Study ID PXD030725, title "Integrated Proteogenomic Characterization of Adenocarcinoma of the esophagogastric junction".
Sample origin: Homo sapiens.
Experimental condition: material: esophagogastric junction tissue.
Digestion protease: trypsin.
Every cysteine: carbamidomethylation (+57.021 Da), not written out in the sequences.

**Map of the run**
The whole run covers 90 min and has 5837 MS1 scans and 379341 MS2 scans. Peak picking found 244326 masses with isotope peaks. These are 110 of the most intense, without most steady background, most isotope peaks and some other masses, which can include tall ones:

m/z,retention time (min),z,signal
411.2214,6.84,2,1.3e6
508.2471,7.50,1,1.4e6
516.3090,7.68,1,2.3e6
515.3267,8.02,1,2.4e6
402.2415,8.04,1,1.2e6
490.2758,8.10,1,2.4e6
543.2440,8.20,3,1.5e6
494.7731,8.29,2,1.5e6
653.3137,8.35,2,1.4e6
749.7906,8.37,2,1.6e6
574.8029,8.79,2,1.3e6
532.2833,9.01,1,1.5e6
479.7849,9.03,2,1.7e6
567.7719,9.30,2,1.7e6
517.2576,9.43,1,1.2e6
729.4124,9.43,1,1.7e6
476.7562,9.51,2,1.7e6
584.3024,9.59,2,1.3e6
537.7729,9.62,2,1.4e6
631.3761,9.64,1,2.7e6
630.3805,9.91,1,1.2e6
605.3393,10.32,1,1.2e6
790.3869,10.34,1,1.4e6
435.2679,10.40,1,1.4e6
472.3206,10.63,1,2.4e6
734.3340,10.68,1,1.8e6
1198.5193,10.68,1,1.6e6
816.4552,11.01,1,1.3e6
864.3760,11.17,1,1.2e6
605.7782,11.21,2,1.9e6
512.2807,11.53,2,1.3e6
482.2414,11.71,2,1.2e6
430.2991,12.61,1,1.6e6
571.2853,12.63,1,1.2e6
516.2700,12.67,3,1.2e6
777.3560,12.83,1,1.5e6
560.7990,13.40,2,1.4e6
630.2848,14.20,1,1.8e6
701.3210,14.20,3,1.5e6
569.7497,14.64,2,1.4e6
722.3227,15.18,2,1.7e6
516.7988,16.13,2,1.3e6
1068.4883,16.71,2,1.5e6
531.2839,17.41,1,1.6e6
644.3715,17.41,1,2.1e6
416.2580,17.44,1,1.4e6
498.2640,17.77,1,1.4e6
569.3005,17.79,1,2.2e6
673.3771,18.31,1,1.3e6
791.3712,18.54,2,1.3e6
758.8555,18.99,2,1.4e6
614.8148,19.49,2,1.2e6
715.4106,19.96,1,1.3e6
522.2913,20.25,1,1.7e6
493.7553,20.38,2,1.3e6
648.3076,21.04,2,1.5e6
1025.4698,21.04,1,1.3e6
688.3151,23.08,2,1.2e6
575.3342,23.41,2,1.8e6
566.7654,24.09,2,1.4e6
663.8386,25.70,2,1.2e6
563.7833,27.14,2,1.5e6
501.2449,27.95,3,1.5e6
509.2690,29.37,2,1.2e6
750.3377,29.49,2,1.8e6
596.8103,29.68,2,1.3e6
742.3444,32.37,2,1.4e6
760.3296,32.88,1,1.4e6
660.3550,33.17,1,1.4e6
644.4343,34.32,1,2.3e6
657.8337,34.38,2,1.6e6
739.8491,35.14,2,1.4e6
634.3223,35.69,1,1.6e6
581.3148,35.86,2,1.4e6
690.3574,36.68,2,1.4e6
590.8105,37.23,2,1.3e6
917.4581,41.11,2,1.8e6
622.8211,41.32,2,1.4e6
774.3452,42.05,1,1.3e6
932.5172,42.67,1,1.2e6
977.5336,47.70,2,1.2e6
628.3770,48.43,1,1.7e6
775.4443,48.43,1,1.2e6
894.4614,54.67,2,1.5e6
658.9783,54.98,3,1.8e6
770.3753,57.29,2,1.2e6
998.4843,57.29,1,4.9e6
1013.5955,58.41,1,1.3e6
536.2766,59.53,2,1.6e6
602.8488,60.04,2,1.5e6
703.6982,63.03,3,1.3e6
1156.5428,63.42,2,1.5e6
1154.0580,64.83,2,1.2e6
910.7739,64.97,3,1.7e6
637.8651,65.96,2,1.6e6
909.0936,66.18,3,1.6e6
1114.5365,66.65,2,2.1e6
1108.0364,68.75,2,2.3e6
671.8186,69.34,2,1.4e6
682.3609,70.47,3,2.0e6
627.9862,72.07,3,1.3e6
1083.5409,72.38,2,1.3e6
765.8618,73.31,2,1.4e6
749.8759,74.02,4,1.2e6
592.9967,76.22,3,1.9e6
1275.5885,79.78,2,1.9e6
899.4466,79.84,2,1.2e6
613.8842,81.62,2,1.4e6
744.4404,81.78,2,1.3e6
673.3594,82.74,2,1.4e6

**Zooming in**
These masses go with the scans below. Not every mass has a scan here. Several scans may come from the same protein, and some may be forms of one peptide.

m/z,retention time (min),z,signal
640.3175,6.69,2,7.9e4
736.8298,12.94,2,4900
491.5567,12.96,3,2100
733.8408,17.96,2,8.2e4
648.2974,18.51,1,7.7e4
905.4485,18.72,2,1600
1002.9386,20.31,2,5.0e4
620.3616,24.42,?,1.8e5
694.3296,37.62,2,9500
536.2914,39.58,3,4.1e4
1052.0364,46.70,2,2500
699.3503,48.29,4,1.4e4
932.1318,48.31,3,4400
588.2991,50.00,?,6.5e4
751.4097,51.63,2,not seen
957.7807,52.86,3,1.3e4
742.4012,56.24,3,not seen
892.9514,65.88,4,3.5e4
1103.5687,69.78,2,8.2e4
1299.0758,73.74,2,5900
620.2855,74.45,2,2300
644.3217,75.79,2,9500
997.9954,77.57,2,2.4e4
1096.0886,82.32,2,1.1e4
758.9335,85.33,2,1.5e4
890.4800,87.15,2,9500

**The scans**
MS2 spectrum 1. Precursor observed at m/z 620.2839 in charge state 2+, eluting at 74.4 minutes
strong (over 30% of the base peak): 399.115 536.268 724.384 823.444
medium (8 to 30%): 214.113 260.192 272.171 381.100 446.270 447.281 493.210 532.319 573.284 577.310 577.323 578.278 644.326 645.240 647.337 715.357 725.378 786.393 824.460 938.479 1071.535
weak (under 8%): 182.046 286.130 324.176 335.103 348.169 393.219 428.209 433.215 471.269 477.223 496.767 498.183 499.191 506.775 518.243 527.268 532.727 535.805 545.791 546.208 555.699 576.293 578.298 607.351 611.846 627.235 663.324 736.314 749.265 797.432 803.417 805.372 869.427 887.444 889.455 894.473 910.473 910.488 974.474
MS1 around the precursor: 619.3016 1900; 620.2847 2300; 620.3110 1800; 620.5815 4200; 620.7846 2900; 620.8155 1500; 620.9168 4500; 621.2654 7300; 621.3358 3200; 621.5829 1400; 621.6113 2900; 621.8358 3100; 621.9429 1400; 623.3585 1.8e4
Peaks accounted for: 260.192 y2; 446.270 y3; 577.323 y4; 724.384 y5; 823.444 y6; 938.479 y7; 399.115 b4-H2O; 498.183 b5-H2O; 645.240 b6-H2O; 493.210 internal DVFM; 578.278 internal FMWL
Rank 1: EDGDVFMWLK
P(correct): 99%

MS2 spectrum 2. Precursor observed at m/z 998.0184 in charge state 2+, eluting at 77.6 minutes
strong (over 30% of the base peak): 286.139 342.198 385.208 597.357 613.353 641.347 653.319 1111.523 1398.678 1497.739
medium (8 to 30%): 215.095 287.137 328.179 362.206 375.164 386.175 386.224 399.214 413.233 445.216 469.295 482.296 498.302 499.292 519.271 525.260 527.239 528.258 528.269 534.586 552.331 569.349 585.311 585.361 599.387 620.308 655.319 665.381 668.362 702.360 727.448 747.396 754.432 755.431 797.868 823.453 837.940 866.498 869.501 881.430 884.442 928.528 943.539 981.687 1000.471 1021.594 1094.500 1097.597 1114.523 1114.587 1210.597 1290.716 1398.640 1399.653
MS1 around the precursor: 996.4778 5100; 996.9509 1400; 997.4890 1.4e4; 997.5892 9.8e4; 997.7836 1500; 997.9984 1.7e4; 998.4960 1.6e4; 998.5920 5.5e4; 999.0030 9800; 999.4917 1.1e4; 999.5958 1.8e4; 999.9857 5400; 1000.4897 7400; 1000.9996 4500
Peaks accounted for: 362.206 y3; 525.260 y4; 653.319 y5; 881.430 y7; 1111.523 y9; 1210.597 y10; 1398.678 y12; 1497.739 y13; 286.139 b3; 385.208 b4; 498.302 b5; 597.357 b6; 1114.587 b11; 1094.500 y9-NH3; 866.498 b9-H2O
Rank 1: DVAVLVSTVTEVEQYQSK
P(correct): 99%

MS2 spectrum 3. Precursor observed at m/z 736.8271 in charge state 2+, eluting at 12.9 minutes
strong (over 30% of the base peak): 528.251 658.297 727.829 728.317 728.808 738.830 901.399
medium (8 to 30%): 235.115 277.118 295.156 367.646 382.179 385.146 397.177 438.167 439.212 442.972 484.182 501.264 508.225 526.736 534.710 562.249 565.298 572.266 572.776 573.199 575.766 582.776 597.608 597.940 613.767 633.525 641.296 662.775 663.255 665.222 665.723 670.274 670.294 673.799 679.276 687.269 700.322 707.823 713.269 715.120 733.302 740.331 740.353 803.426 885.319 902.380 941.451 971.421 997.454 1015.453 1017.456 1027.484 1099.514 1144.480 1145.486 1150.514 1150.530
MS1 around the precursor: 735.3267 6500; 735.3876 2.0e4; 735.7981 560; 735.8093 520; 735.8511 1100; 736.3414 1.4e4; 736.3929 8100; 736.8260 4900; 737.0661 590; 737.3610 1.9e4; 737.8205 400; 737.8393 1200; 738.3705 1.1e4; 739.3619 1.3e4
Peaks accounted for: 733.302 y6; 901.399 y8; 1015.453 y9; 508.225 y9++; 1144.480 y10; 572.266 b6; 740.353 b8; 613.767 y11-NH3++; 727.829 precursor-H2O++; 728.317 precursor-NH3++; 1145.486 y10 isotope
Rank 1: SAAVENPAAQEDDR
P(correct): 90%

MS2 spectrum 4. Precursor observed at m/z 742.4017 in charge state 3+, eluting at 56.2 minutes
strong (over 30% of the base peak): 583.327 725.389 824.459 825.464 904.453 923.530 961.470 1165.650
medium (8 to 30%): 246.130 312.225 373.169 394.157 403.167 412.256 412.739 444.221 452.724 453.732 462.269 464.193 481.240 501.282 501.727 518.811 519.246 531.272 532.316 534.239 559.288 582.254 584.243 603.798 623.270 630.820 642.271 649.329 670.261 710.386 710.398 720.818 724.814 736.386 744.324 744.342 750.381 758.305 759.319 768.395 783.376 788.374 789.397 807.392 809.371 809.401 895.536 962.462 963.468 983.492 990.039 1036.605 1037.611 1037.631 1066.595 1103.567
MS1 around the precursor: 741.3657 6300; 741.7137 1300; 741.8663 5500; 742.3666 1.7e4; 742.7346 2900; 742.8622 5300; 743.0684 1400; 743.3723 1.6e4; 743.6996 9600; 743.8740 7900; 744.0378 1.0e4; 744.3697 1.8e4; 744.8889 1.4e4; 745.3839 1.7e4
Peaks accounted for: 649.329 y6; 750.381 y7; 807.392 y8; 904.453 y9; 452.724 y9++; 961.470 y10; 481.240 y10++; 412.256 b4; 725.389 b7; 824.459 b8; 412.739 b8++; 923.530 b9; 462.269 b9++; 1036.605 b10; 518.811 b10++; 1165.650 b11; 583.327 b11++; 789.397 y8-H2O; 444.221 y9-NH3++; 895.536 a9; 736.386 precursor-H2O+++; 312.225 internal VVL; 1037.611 b10 isotope
Rank 1: AALRPTDVVLEVGPGTGNMTVK
P(correct): 90%

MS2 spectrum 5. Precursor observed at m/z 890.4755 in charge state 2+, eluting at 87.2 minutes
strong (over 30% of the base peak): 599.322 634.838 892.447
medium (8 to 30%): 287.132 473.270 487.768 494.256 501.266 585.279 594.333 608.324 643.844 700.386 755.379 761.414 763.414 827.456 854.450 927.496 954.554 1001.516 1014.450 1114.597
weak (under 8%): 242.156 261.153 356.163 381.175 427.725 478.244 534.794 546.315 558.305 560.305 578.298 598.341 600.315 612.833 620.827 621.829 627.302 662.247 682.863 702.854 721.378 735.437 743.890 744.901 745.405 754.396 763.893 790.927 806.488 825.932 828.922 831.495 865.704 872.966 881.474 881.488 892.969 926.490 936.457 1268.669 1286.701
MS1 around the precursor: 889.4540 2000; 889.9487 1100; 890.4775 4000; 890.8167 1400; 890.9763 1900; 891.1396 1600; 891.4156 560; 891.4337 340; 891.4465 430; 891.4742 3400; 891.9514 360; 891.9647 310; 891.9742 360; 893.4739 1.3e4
Peaks accounted for: 381.175 y4; 494.256 y5; 926.490 y9; 585.279 b6; 755.379 b8; 854.450 b9; 427.725 b9++; 1001.516 b10; 501.266 b10++; 1114.597 b11; 608.324 b12++; 643.844 b13++; 700.386 b14++; 761.414 y8-H2O; 599.322 b12-H2O++; 1268.669 b13-H2O; 634.838 b13-H2O++; 763.414 b16-H2O++; 881.474 precursor-H2O++; 287.132 internal GTAG
Rank 1: FAHGTAGLVFLTALSGAF
P(correct): 90%

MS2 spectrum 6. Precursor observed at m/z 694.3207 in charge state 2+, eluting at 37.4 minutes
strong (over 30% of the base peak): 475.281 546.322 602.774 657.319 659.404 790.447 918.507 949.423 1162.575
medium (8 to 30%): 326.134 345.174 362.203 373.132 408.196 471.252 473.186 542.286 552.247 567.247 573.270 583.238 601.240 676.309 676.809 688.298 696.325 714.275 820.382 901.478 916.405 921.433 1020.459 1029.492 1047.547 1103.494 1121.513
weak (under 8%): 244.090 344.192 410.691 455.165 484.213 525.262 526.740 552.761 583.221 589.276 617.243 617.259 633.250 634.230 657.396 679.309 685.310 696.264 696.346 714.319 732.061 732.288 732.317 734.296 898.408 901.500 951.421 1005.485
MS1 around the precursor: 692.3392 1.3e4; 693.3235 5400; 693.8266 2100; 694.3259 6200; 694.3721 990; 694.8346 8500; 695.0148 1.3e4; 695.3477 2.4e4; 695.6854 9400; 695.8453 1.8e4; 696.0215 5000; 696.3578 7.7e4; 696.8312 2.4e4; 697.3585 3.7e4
Peaks accounted for: 471.252 b4; 542.286 b5; 657.319 b6; 820.382 b7; 410.691 b7++; 949.423 b8; 1020.459 b9; 1121.513 b10; 525.262 b5-NH3; 1103.494 b10-H2O; 552.247 b10-H2O++; 602.774 b11-H2O++; 344.192 a3; 921.433 a8; 685.310 precursor-H2O++
Rank 1: KNEVADYEATTF
P(correct): 99%

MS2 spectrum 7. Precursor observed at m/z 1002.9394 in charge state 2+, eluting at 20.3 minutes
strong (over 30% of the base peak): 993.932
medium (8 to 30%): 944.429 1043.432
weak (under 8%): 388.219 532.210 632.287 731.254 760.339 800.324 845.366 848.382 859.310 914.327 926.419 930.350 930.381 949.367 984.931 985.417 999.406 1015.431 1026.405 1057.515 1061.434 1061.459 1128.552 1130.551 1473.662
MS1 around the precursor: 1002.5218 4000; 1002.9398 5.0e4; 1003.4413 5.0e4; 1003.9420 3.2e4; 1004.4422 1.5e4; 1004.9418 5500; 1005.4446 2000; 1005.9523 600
Peaks accounted for: -
Rank 1: no peptide assigned

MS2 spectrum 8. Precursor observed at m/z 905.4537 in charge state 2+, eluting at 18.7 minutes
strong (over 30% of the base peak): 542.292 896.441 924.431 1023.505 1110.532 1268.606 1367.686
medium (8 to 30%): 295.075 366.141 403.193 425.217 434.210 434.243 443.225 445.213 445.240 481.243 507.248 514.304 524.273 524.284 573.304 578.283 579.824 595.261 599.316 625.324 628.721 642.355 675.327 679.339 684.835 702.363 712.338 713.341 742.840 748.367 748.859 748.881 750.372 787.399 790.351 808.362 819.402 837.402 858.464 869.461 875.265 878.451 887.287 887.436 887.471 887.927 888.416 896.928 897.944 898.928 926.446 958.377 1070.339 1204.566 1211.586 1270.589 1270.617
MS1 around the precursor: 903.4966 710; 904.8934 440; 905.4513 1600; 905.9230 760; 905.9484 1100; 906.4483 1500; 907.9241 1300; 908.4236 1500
Peaks accounted for: 578.283 y5; 679.339 y6; 750.372 y7; 837.402 y8; 924.431 y9; 1023.505 y10; 1110.532 y11; 1211.586 y12; 1268.606 y13; 1367.686 y14; 748.367 y15++; 819.402 y17++; 443.225 b5; 542.292 b6; 599.316 b7; 787.399 b9; 675.327 y14-H2O++; 425.217 b5-H2O; 524.284 b6-H2O; 896.441 precursor-H2O++; 896.928 precursor-NH3++
Rank 1: TAAAQVGTSVSSATNTSTR
P(correct): 99%

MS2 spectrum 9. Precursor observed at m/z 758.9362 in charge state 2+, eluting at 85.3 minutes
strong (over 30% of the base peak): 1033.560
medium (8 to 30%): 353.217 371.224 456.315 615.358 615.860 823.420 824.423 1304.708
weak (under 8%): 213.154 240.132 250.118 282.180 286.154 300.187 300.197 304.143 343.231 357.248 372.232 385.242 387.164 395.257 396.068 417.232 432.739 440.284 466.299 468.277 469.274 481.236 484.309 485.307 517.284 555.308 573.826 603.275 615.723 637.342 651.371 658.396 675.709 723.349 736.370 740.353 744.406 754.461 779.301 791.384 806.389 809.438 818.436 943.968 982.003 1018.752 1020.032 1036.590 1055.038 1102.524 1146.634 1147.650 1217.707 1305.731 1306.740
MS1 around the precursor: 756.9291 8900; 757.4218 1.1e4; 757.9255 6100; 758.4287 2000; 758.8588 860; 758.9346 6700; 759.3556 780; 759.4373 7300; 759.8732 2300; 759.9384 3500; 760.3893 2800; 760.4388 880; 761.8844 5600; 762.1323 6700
Peaks accounted for: 637.342 y4; 823.420 y5; 1033.560 y7; 517.284 y7++; 1146.634 y8; 573.826 y8++; 1304.708 y10; 300.187 b3; 371.224 b4; 484.309 b5; 806.389 y5-NH3; 282.180 b3-H2O; 353.217 b4-H2O; 466.299 b5-H2O; 343.231 a4; 456.315 a5; 824.423 y5 isotope
Rank 1: IVSAIPIWLYWR
P(correct): 99%

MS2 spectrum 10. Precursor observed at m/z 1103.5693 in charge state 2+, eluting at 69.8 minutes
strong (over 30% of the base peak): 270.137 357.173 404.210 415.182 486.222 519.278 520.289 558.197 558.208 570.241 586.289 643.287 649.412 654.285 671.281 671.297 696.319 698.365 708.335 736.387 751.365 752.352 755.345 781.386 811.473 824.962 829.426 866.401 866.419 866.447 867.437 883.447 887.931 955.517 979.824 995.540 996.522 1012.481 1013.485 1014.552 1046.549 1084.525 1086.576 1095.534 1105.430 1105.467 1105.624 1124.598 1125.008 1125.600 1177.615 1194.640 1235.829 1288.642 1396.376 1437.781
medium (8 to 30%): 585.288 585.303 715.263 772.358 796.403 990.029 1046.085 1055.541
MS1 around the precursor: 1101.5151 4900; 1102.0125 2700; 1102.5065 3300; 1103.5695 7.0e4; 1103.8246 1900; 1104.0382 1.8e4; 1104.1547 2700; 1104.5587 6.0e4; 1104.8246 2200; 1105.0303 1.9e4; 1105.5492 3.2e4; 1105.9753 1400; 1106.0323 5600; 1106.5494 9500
Peaks accounted for: 698.365 y6; 811.473 y7; 955.517 y9; 1194.640 y12; 824.962 y16++; 995.540 y19++; 558.208 b5; 671.281 b6; 883.447 b8; 1012.481 b9; 1177.615 y12-NH3; 752.352 b7-H2O
Rank 1: DTPEDIVLEAPASGLAFHPAR
P(correct): 90%

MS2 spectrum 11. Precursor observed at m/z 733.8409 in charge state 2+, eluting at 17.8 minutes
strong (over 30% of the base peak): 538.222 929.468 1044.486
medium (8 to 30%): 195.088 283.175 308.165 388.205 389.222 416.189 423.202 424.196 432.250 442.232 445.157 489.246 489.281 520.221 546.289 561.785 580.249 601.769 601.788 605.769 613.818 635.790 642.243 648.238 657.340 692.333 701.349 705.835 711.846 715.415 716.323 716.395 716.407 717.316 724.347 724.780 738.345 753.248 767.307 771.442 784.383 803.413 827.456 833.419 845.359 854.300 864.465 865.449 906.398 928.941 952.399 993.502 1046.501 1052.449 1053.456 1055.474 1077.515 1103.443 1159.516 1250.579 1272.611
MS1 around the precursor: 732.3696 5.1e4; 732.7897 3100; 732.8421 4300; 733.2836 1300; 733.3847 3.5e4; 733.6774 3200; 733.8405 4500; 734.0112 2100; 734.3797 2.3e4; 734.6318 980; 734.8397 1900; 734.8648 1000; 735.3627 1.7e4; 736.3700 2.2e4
Peaks accounted for: -
Rank 1: none found

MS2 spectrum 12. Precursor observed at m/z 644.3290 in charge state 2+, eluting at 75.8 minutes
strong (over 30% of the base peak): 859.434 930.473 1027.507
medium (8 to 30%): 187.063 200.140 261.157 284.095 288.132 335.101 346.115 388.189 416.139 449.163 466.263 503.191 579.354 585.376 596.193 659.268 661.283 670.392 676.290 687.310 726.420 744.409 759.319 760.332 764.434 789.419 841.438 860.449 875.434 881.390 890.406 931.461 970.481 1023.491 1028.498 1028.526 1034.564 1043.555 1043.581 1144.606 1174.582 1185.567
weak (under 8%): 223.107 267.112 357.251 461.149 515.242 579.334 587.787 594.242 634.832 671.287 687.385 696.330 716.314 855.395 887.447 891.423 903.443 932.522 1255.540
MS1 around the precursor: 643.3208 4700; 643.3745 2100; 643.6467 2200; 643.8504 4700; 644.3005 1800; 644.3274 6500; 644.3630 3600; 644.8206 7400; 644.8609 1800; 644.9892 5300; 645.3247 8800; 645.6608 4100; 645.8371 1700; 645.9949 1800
Peaks accounted for: 466.263 y4; 579.354 y5; 726.420 y6; 841.438 y7; 970.481 y8; 1027.507 y9; 1174.582 y10; 587.787 y10++; 261.157 b2; 875.434 b8-H2O; 449.163 internal FGED
Rank 1: IFGEDFIATFK
P(correct): 98%

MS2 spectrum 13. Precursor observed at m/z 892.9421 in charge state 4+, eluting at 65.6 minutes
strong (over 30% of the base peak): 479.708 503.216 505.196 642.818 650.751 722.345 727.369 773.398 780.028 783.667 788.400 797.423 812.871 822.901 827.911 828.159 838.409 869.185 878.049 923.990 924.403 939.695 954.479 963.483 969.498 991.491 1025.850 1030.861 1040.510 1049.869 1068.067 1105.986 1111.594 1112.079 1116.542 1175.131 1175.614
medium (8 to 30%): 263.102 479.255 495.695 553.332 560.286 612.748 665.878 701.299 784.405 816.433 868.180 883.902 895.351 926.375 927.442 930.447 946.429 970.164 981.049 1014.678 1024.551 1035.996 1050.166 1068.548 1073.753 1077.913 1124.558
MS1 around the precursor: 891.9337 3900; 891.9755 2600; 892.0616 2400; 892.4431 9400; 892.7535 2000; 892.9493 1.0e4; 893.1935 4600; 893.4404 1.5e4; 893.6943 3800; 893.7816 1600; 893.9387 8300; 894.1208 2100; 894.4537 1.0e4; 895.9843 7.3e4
Peaks accounted for: 923.990 y16++; 1175.131 y21++; 868.180 y31++++
Rank 1: VYCGPSPSCLVQSSSLSNAHIDYTTKPAIIFR
P(correct): 60%
Other contenders: none of these (confidence 40%)

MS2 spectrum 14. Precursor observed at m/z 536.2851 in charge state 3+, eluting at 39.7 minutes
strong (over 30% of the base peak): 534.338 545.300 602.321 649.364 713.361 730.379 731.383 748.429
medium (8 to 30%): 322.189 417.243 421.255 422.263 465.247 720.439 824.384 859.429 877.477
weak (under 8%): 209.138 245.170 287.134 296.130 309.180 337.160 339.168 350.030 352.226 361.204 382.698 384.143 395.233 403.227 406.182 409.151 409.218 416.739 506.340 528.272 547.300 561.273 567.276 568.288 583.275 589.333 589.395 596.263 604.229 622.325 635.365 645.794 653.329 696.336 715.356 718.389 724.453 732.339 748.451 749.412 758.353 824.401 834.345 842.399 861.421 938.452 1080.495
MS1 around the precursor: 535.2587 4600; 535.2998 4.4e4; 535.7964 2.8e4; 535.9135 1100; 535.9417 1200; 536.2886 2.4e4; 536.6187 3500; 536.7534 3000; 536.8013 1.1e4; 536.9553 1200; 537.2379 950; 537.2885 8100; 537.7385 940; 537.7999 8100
Peaks accounted for: 417.243 y3; 545.300 y4; 602.321 y5; 730.379 y6; 859.429 y7; 322.189 b3; 421.255 b4; 534.338 b5; 649.364 b6; 748.429 b7; 877.477 b8; 287.134 y2-NH3; 528.272 y4-NH3; 713.361 y6-NH3; 842.399 y7-NH3; 506.340 a5; 720.439 a7; 465.247 internal HVLD
Rank 1: AIHVLDVEQGQLER
P(correct): 99%

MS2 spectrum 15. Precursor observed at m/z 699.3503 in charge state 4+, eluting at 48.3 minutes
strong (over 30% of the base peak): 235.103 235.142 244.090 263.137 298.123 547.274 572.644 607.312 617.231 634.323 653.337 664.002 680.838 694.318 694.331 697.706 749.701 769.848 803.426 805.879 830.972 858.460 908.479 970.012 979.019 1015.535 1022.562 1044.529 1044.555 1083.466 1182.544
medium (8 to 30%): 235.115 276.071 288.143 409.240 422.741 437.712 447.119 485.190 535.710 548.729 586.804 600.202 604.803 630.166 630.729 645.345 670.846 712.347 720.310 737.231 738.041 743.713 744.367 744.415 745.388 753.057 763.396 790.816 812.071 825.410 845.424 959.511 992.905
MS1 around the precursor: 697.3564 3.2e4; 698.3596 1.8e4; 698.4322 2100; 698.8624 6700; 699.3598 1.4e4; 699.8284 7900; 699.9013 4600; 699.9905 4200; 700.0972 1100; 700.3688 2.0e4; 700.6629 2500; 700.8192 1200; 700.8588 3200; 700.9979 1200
Peaks accounted for: 1022.562 y9; 744.415 y13++; 858.460 y15++; 572.644 y15+++; 1015.535 y19++; 749.701 y21+++; 263.137 b2; 763.396 y7-NH3; 235.142 a2
Rank 1: YVVADCGGGTVDLTVHQLEQPHGTLK
P(correct): 60%
Other contenders: none of these (confidence 40%)

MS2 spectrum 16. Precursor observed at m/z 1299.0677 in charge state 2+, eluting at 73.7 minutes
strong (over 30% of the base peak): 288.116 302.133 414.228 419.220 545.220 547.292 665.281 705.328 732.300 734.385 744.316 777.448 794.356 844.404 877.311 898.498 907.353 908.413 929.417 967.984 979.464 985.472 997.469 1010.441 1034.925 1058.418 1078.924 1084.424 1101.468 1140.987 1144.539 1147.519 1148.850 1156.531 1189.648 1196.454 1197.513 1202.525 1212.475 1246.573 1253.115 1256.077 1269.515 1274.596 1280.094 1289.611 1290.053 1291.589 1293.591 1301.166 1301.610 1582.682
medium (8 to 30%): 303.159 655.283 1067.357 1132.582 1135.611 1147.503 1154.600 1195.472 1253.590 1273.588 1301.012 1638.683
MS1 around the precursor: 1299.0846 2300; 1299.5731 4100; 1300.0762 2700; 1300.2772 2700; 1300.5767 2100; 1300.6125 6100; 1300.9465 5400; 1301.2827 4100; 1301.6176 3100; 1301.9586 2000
Peaks accounted for: 419.220 y4; 665.281 y6; 1084.424 y9; 1212.475 y10; 1582.682 y13; 414.228 b4; 1144.539 b10; 907.353 y8-NH3; 1195.472 y10-NH3; 1197.513 y20-NH3++; 1246.573 y21-H2O++; 997.469 b9-H2O; 1290.053 precursor-H2O++; 302.133 internal TAE
Rank 1: SVNLDQWTAEQIQCMQDMGNTK
P(correct): 90%

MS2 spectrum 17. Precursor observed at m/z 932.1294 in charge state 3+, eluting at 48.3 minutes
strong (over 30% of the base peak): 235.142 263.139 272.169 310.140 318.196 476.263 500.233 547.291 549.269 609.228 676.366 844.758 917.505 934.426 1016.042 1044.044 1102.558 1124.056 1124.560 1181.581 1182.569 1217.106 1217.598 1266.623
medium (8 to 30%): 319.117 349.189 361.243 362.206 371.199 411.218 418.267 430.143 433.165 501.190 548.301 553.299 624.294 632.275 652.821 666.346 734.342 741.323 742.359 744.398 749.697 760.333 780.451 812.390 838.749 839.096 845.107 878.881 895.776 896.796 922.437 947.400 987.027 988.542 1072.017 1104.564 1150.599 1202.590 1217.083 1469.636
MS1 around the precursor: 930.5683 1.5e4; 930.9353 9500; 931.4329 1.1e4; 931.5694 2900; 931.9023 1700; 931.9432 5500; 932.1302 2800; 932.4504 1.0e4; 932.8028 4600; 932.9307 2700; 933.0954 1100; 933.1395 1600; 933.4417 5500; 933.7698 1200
Peaks accounted for: 361.243 y3; 418.267 y4; 780.451 y7; 1150.599 y10; 744.398 y13++; 987.027 y18++; 1044.044 y20++; 1124.056 y21++; 1181.581 y22++; 1217.106 y23++; 1266.623 y24++; 844.758 y24+++; 263.139 b2; 362.206 b3; 1072.017 b20++; 1217.598 b23++; 235.142 a2
Rank 1: YVVADCGGGTVDLTVHQLEQPHGTLK
P(correct): 90%

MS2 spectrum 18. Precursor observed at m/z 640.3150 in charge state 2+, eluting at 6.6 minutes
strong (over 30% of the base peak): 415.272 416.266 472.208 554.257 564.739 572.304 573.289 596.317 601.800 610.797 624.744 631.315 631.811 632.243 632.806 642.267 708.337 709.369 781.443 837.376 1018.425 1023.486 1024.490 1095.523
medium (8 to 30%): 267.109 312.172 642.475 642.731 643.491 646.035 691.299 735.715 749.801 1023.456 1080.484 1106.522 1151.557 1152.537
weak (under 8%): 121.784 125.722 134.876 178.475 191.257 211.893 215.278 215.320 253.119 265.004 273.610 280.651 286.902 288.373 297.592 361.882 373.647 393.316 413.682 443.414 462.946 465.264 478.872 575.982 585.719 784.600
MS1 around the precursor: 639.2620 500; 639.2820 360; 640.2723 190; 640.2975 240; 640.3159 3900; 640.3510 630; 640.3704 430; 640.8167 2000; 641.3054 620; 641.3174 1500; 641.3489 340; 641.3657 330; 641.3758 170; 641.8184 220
Peaks accounted for: 312.172 y2; 472.208 y3; 708.337 y5; 837.376 y6; 1023.486 y8; 1151.557 y10; 572.304 b6; 709.369 b7; 554.257 y4-NH3; 691.299 y5-NH3; 631.315 precursor-H2O++; 631.811 precursor-NH3++
Rank 1: KGASVEHVCHR
P(correct): 99%

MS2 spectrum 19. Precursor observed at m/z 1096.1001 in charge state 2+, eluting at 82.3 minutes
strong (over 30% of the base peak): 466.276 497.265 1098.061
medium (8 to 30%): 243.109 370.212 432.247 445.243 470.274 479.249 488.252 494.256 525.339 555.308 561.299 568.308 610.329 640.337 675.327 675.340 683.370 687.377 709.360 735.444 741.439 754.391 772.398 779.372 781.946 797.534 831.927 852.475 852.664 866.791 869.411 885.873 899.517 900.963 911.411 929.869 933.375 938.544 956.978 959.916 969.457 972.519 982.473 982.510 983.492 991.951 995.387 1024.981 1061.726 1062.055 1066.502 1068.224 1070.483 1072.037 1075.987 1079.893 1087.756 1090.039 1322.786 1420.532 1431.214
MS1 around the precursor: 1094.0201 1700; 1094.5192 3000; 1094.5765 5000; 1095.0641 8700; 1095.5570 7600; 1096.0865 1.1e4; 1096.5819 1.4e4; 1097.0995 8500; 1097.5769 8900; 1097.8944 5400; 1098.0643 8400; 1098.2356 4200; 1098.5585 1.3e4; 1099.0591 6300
Peaks accounted for: 466.276 y4; 735.444 y7; 1322.786 y12; 497.265 b6; 568.308 b7; 754.391 b8; 869.411 b9; 982.510 b10
Rank 1: PGSGVVAWDIPITYGVLPPPR
P(correct): 80%
Other contenders: none of these (confidence 20%)

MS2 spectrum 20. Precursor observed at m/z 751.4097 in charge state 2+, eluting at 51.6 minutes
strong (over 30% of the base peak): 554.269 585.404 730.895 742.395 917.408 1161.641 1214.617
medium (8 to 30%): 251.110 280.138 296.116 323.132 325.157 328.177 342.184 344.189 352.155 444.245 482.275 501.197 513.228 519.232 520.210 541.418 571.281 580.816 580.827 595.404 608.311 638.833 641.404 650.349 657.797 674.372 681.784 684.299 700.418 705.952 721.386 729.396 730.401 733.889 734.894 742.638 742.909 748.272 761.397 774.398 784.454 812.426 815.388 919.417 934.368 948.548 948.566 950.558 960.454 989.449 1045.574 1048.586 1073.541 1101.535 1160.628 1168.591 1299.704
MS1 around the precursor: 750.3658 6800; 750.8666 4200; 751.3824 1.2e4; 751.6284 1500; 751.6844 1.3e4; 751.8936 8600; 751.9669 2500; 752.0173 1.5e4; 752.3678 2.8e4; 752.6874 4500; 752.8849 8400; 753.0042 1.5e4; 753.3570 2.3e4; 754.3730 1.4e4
Peaks accounted for: 585.404 y5; 948.548 y8; 1160.628 y10; 580.816 y10++; 342.184 b3; 554.269 b5; 917.408 b8; 1101.535 b10; 1214.617 b11; 784.454 y7-NH3; 1045.574 y9-H2O; 1299.704 y11-NH3; 650.349 y11-NH3++; 325.157 b3-NH3; 684.299 b6-NH3; 1073.541 a10; 742.395 precursor-H2O++; 742.909 precursor-NH3++
Rank 1: GQRPDFTDAIILR
P(correct): 90%

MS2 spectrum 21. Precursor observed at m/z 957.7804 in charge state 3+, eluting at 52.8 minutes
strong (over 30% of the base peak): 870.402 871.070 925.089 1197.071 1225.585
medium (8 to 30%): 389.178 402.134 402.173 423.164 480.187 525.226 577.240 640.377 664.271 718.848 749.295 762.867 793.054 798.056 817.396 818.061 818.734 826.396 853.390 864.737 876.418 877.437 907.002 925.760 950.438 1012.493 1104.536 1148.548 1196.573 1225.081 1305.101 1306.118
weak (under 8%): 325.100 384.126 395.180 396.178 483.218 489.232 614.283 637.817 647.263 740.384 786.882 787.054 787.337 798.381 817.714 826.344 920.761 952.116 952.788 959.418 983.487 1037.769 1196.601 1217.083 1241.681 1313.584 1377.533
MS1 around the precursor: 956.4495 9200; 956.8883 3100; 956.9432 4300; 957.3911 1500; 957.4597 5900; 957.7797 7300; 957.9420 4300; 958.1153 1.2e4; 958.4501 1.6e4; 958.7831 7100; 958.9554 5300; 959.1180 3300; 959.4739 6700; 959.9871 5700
Peaks accounted for: 740.384 y6; 877.437 y7; 718.848 y13++; 826.396 y15++; 1012.493 y18++; 1104.536 y20++; 1196.573 y22++; 1225.081 y23++; 1305.101 y24++; 870.402 y24+++; 423.164 b3; 480.187 b4; 577.240 b5; 664.271 b6; 817.396 y15-H2O++; 395.180 a3; 952.116 precursor-NH3+++; 1225.585 y23++ isotope
Rank 1: VYCGPSPSCLVQSSSLSNAHIDYTTK
P(correct): 90%

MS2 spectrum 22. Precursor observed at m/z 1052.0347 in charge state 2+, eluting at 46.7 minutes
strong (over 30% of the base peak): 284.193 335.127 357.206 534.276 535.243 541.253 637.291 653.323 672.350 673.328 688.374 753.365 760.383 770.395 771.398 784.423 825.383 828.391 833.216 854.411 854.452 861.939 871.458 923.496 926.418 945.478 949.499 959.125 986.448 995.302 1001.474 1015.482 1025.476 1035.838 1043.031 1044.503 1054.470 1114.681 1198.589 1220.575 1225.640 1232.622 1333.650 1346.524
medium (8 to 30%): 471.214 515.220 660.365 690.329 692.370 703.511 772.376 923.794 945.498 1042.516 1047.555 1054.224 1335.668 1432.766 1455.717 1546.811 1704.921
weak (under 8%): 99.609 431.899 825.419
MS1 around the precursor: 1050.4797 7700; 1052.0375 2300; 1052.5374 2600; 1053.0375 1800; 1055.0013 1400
Peaks accounted for: 760.383 y7; 945.478 y9; 1232.622 y12; 1333.650 y13; 1432.766 y14; 923.496 y19++; 471.214 b5; 770.395 b8; 871.458 b9; 653.323 b7-H2O; 753.365 b8-NH3; 854.411 b9-NH3; 1042.516 b11-NH3; 1198.589 b13-NH3; 1043.031 precursor-H2O++
Rank 1: QEAAASLVTSTVGQQN[Deamidated]GSVVR
P(correct): 30%
Other contenders: none of these (confidence 70%)

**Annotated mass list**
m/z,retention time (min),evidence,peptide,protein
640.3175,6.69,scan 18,KGASVEHVCHR,DRG2
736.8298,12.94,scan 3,SAAVENPAAQEDDR,ZNF618
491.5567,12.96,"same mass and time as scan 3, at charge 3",SAAVENPAAQEDDR,ZNF618
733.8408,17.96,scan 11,unlabelled,-
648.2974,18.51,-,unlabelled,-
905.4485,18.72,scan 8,TAAAQVGTSVSSATNTSTR,HCFC1
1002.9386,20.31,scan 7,unlabelled,-
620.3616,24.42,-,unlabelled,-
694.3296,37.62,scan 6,KNEVADYEATTF,SSR3
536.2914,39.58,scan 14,AIHVLDVEQGQLER,WDR55
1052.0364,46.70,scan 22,QEAAASLVTSTVGQQN[Deamidated]GSVVR (only a guess),"HCFC1, if the peptide is right"
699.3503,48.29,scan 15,YVVADCGGGTVDLTVHQLEQPHGTLK (uncertain),"HSPA12B, if the peptide is right"
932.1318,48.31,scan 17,YVVADCGGGTVDLTVHQLEQPHGTLK,HSPA12B
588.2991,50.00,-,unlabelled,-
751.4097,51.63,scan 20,GQRPDFTDAIILR,DRG2
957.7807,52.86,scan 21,VYCGPSPSCLVQSSSLSNAHIDYTTK,HCFC1
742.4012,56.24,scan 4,AALRPTDVVLEVGPGTGNMTVK,DIMT1
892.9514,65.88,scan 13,VYCGPSPSCLVQSSSLSNAHIDYTTKPAIIFR (uncertain),"HCFC1, if the peptide is right"
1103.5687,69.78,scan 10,DTPEDIVLEAPASGLAFHPAR,WDR55
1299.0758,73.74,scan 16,SVNLDQWTAEQIQCMQDMGNTK,SMAP1
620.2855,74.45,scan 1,EDGDVFMWLK,SEL1L3
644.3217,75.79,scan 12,IFGEDFIATFK,HSPA12B
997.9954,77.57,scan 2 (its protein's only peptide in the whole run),DVAVLVSTVTEVEQYQSK,SLFN13 (rests on one peptide)
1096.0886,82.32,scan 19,PGSGVVAWDIPITYGVLPPPR (uncertain),"HCFC1, if the peptide is right"
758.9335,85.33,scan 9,IVSAIPIWLYWR,SSR3
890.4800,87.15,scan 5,FAHGTAGLVFLTALSGAF,COX15

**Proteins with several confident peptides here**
- Scans 6 and 9: 2 peptides of Translocon-associated protein subunit gamma (SSR3, Q9UNL2). These scans cover residues 38-49 and 125-136 of its 185 residues.
- Scans 8 and 21: 2 peptides of Host cell factor 1 (HCFC1, P51610). These scans cover residues 612-630 and 1951-1976 of its 2035 residues. Scans 13, 19 and 22 may belong here too.
- Scans 10 and 14: 2 peptides of WD repeat-containing protein 55 (WDR55, Q9H6Y2). These scans cover residues 30-50 and 107-120 of its 383 residues.
- Scans 12 and 17: 2 peptides of Heat shock 70 kDa protein 12B (HSPA12B, Q96MM6). These scans cover residues 316-341 and 367-377 of its 686 residues. Scan 15 may belong here too.
- Scans 18 and 20: 2 peptides of Developmentally-regulated GTP-binding protein 2 (DRG2, P55039). These scans cover residues 298-321 of its 364 residues.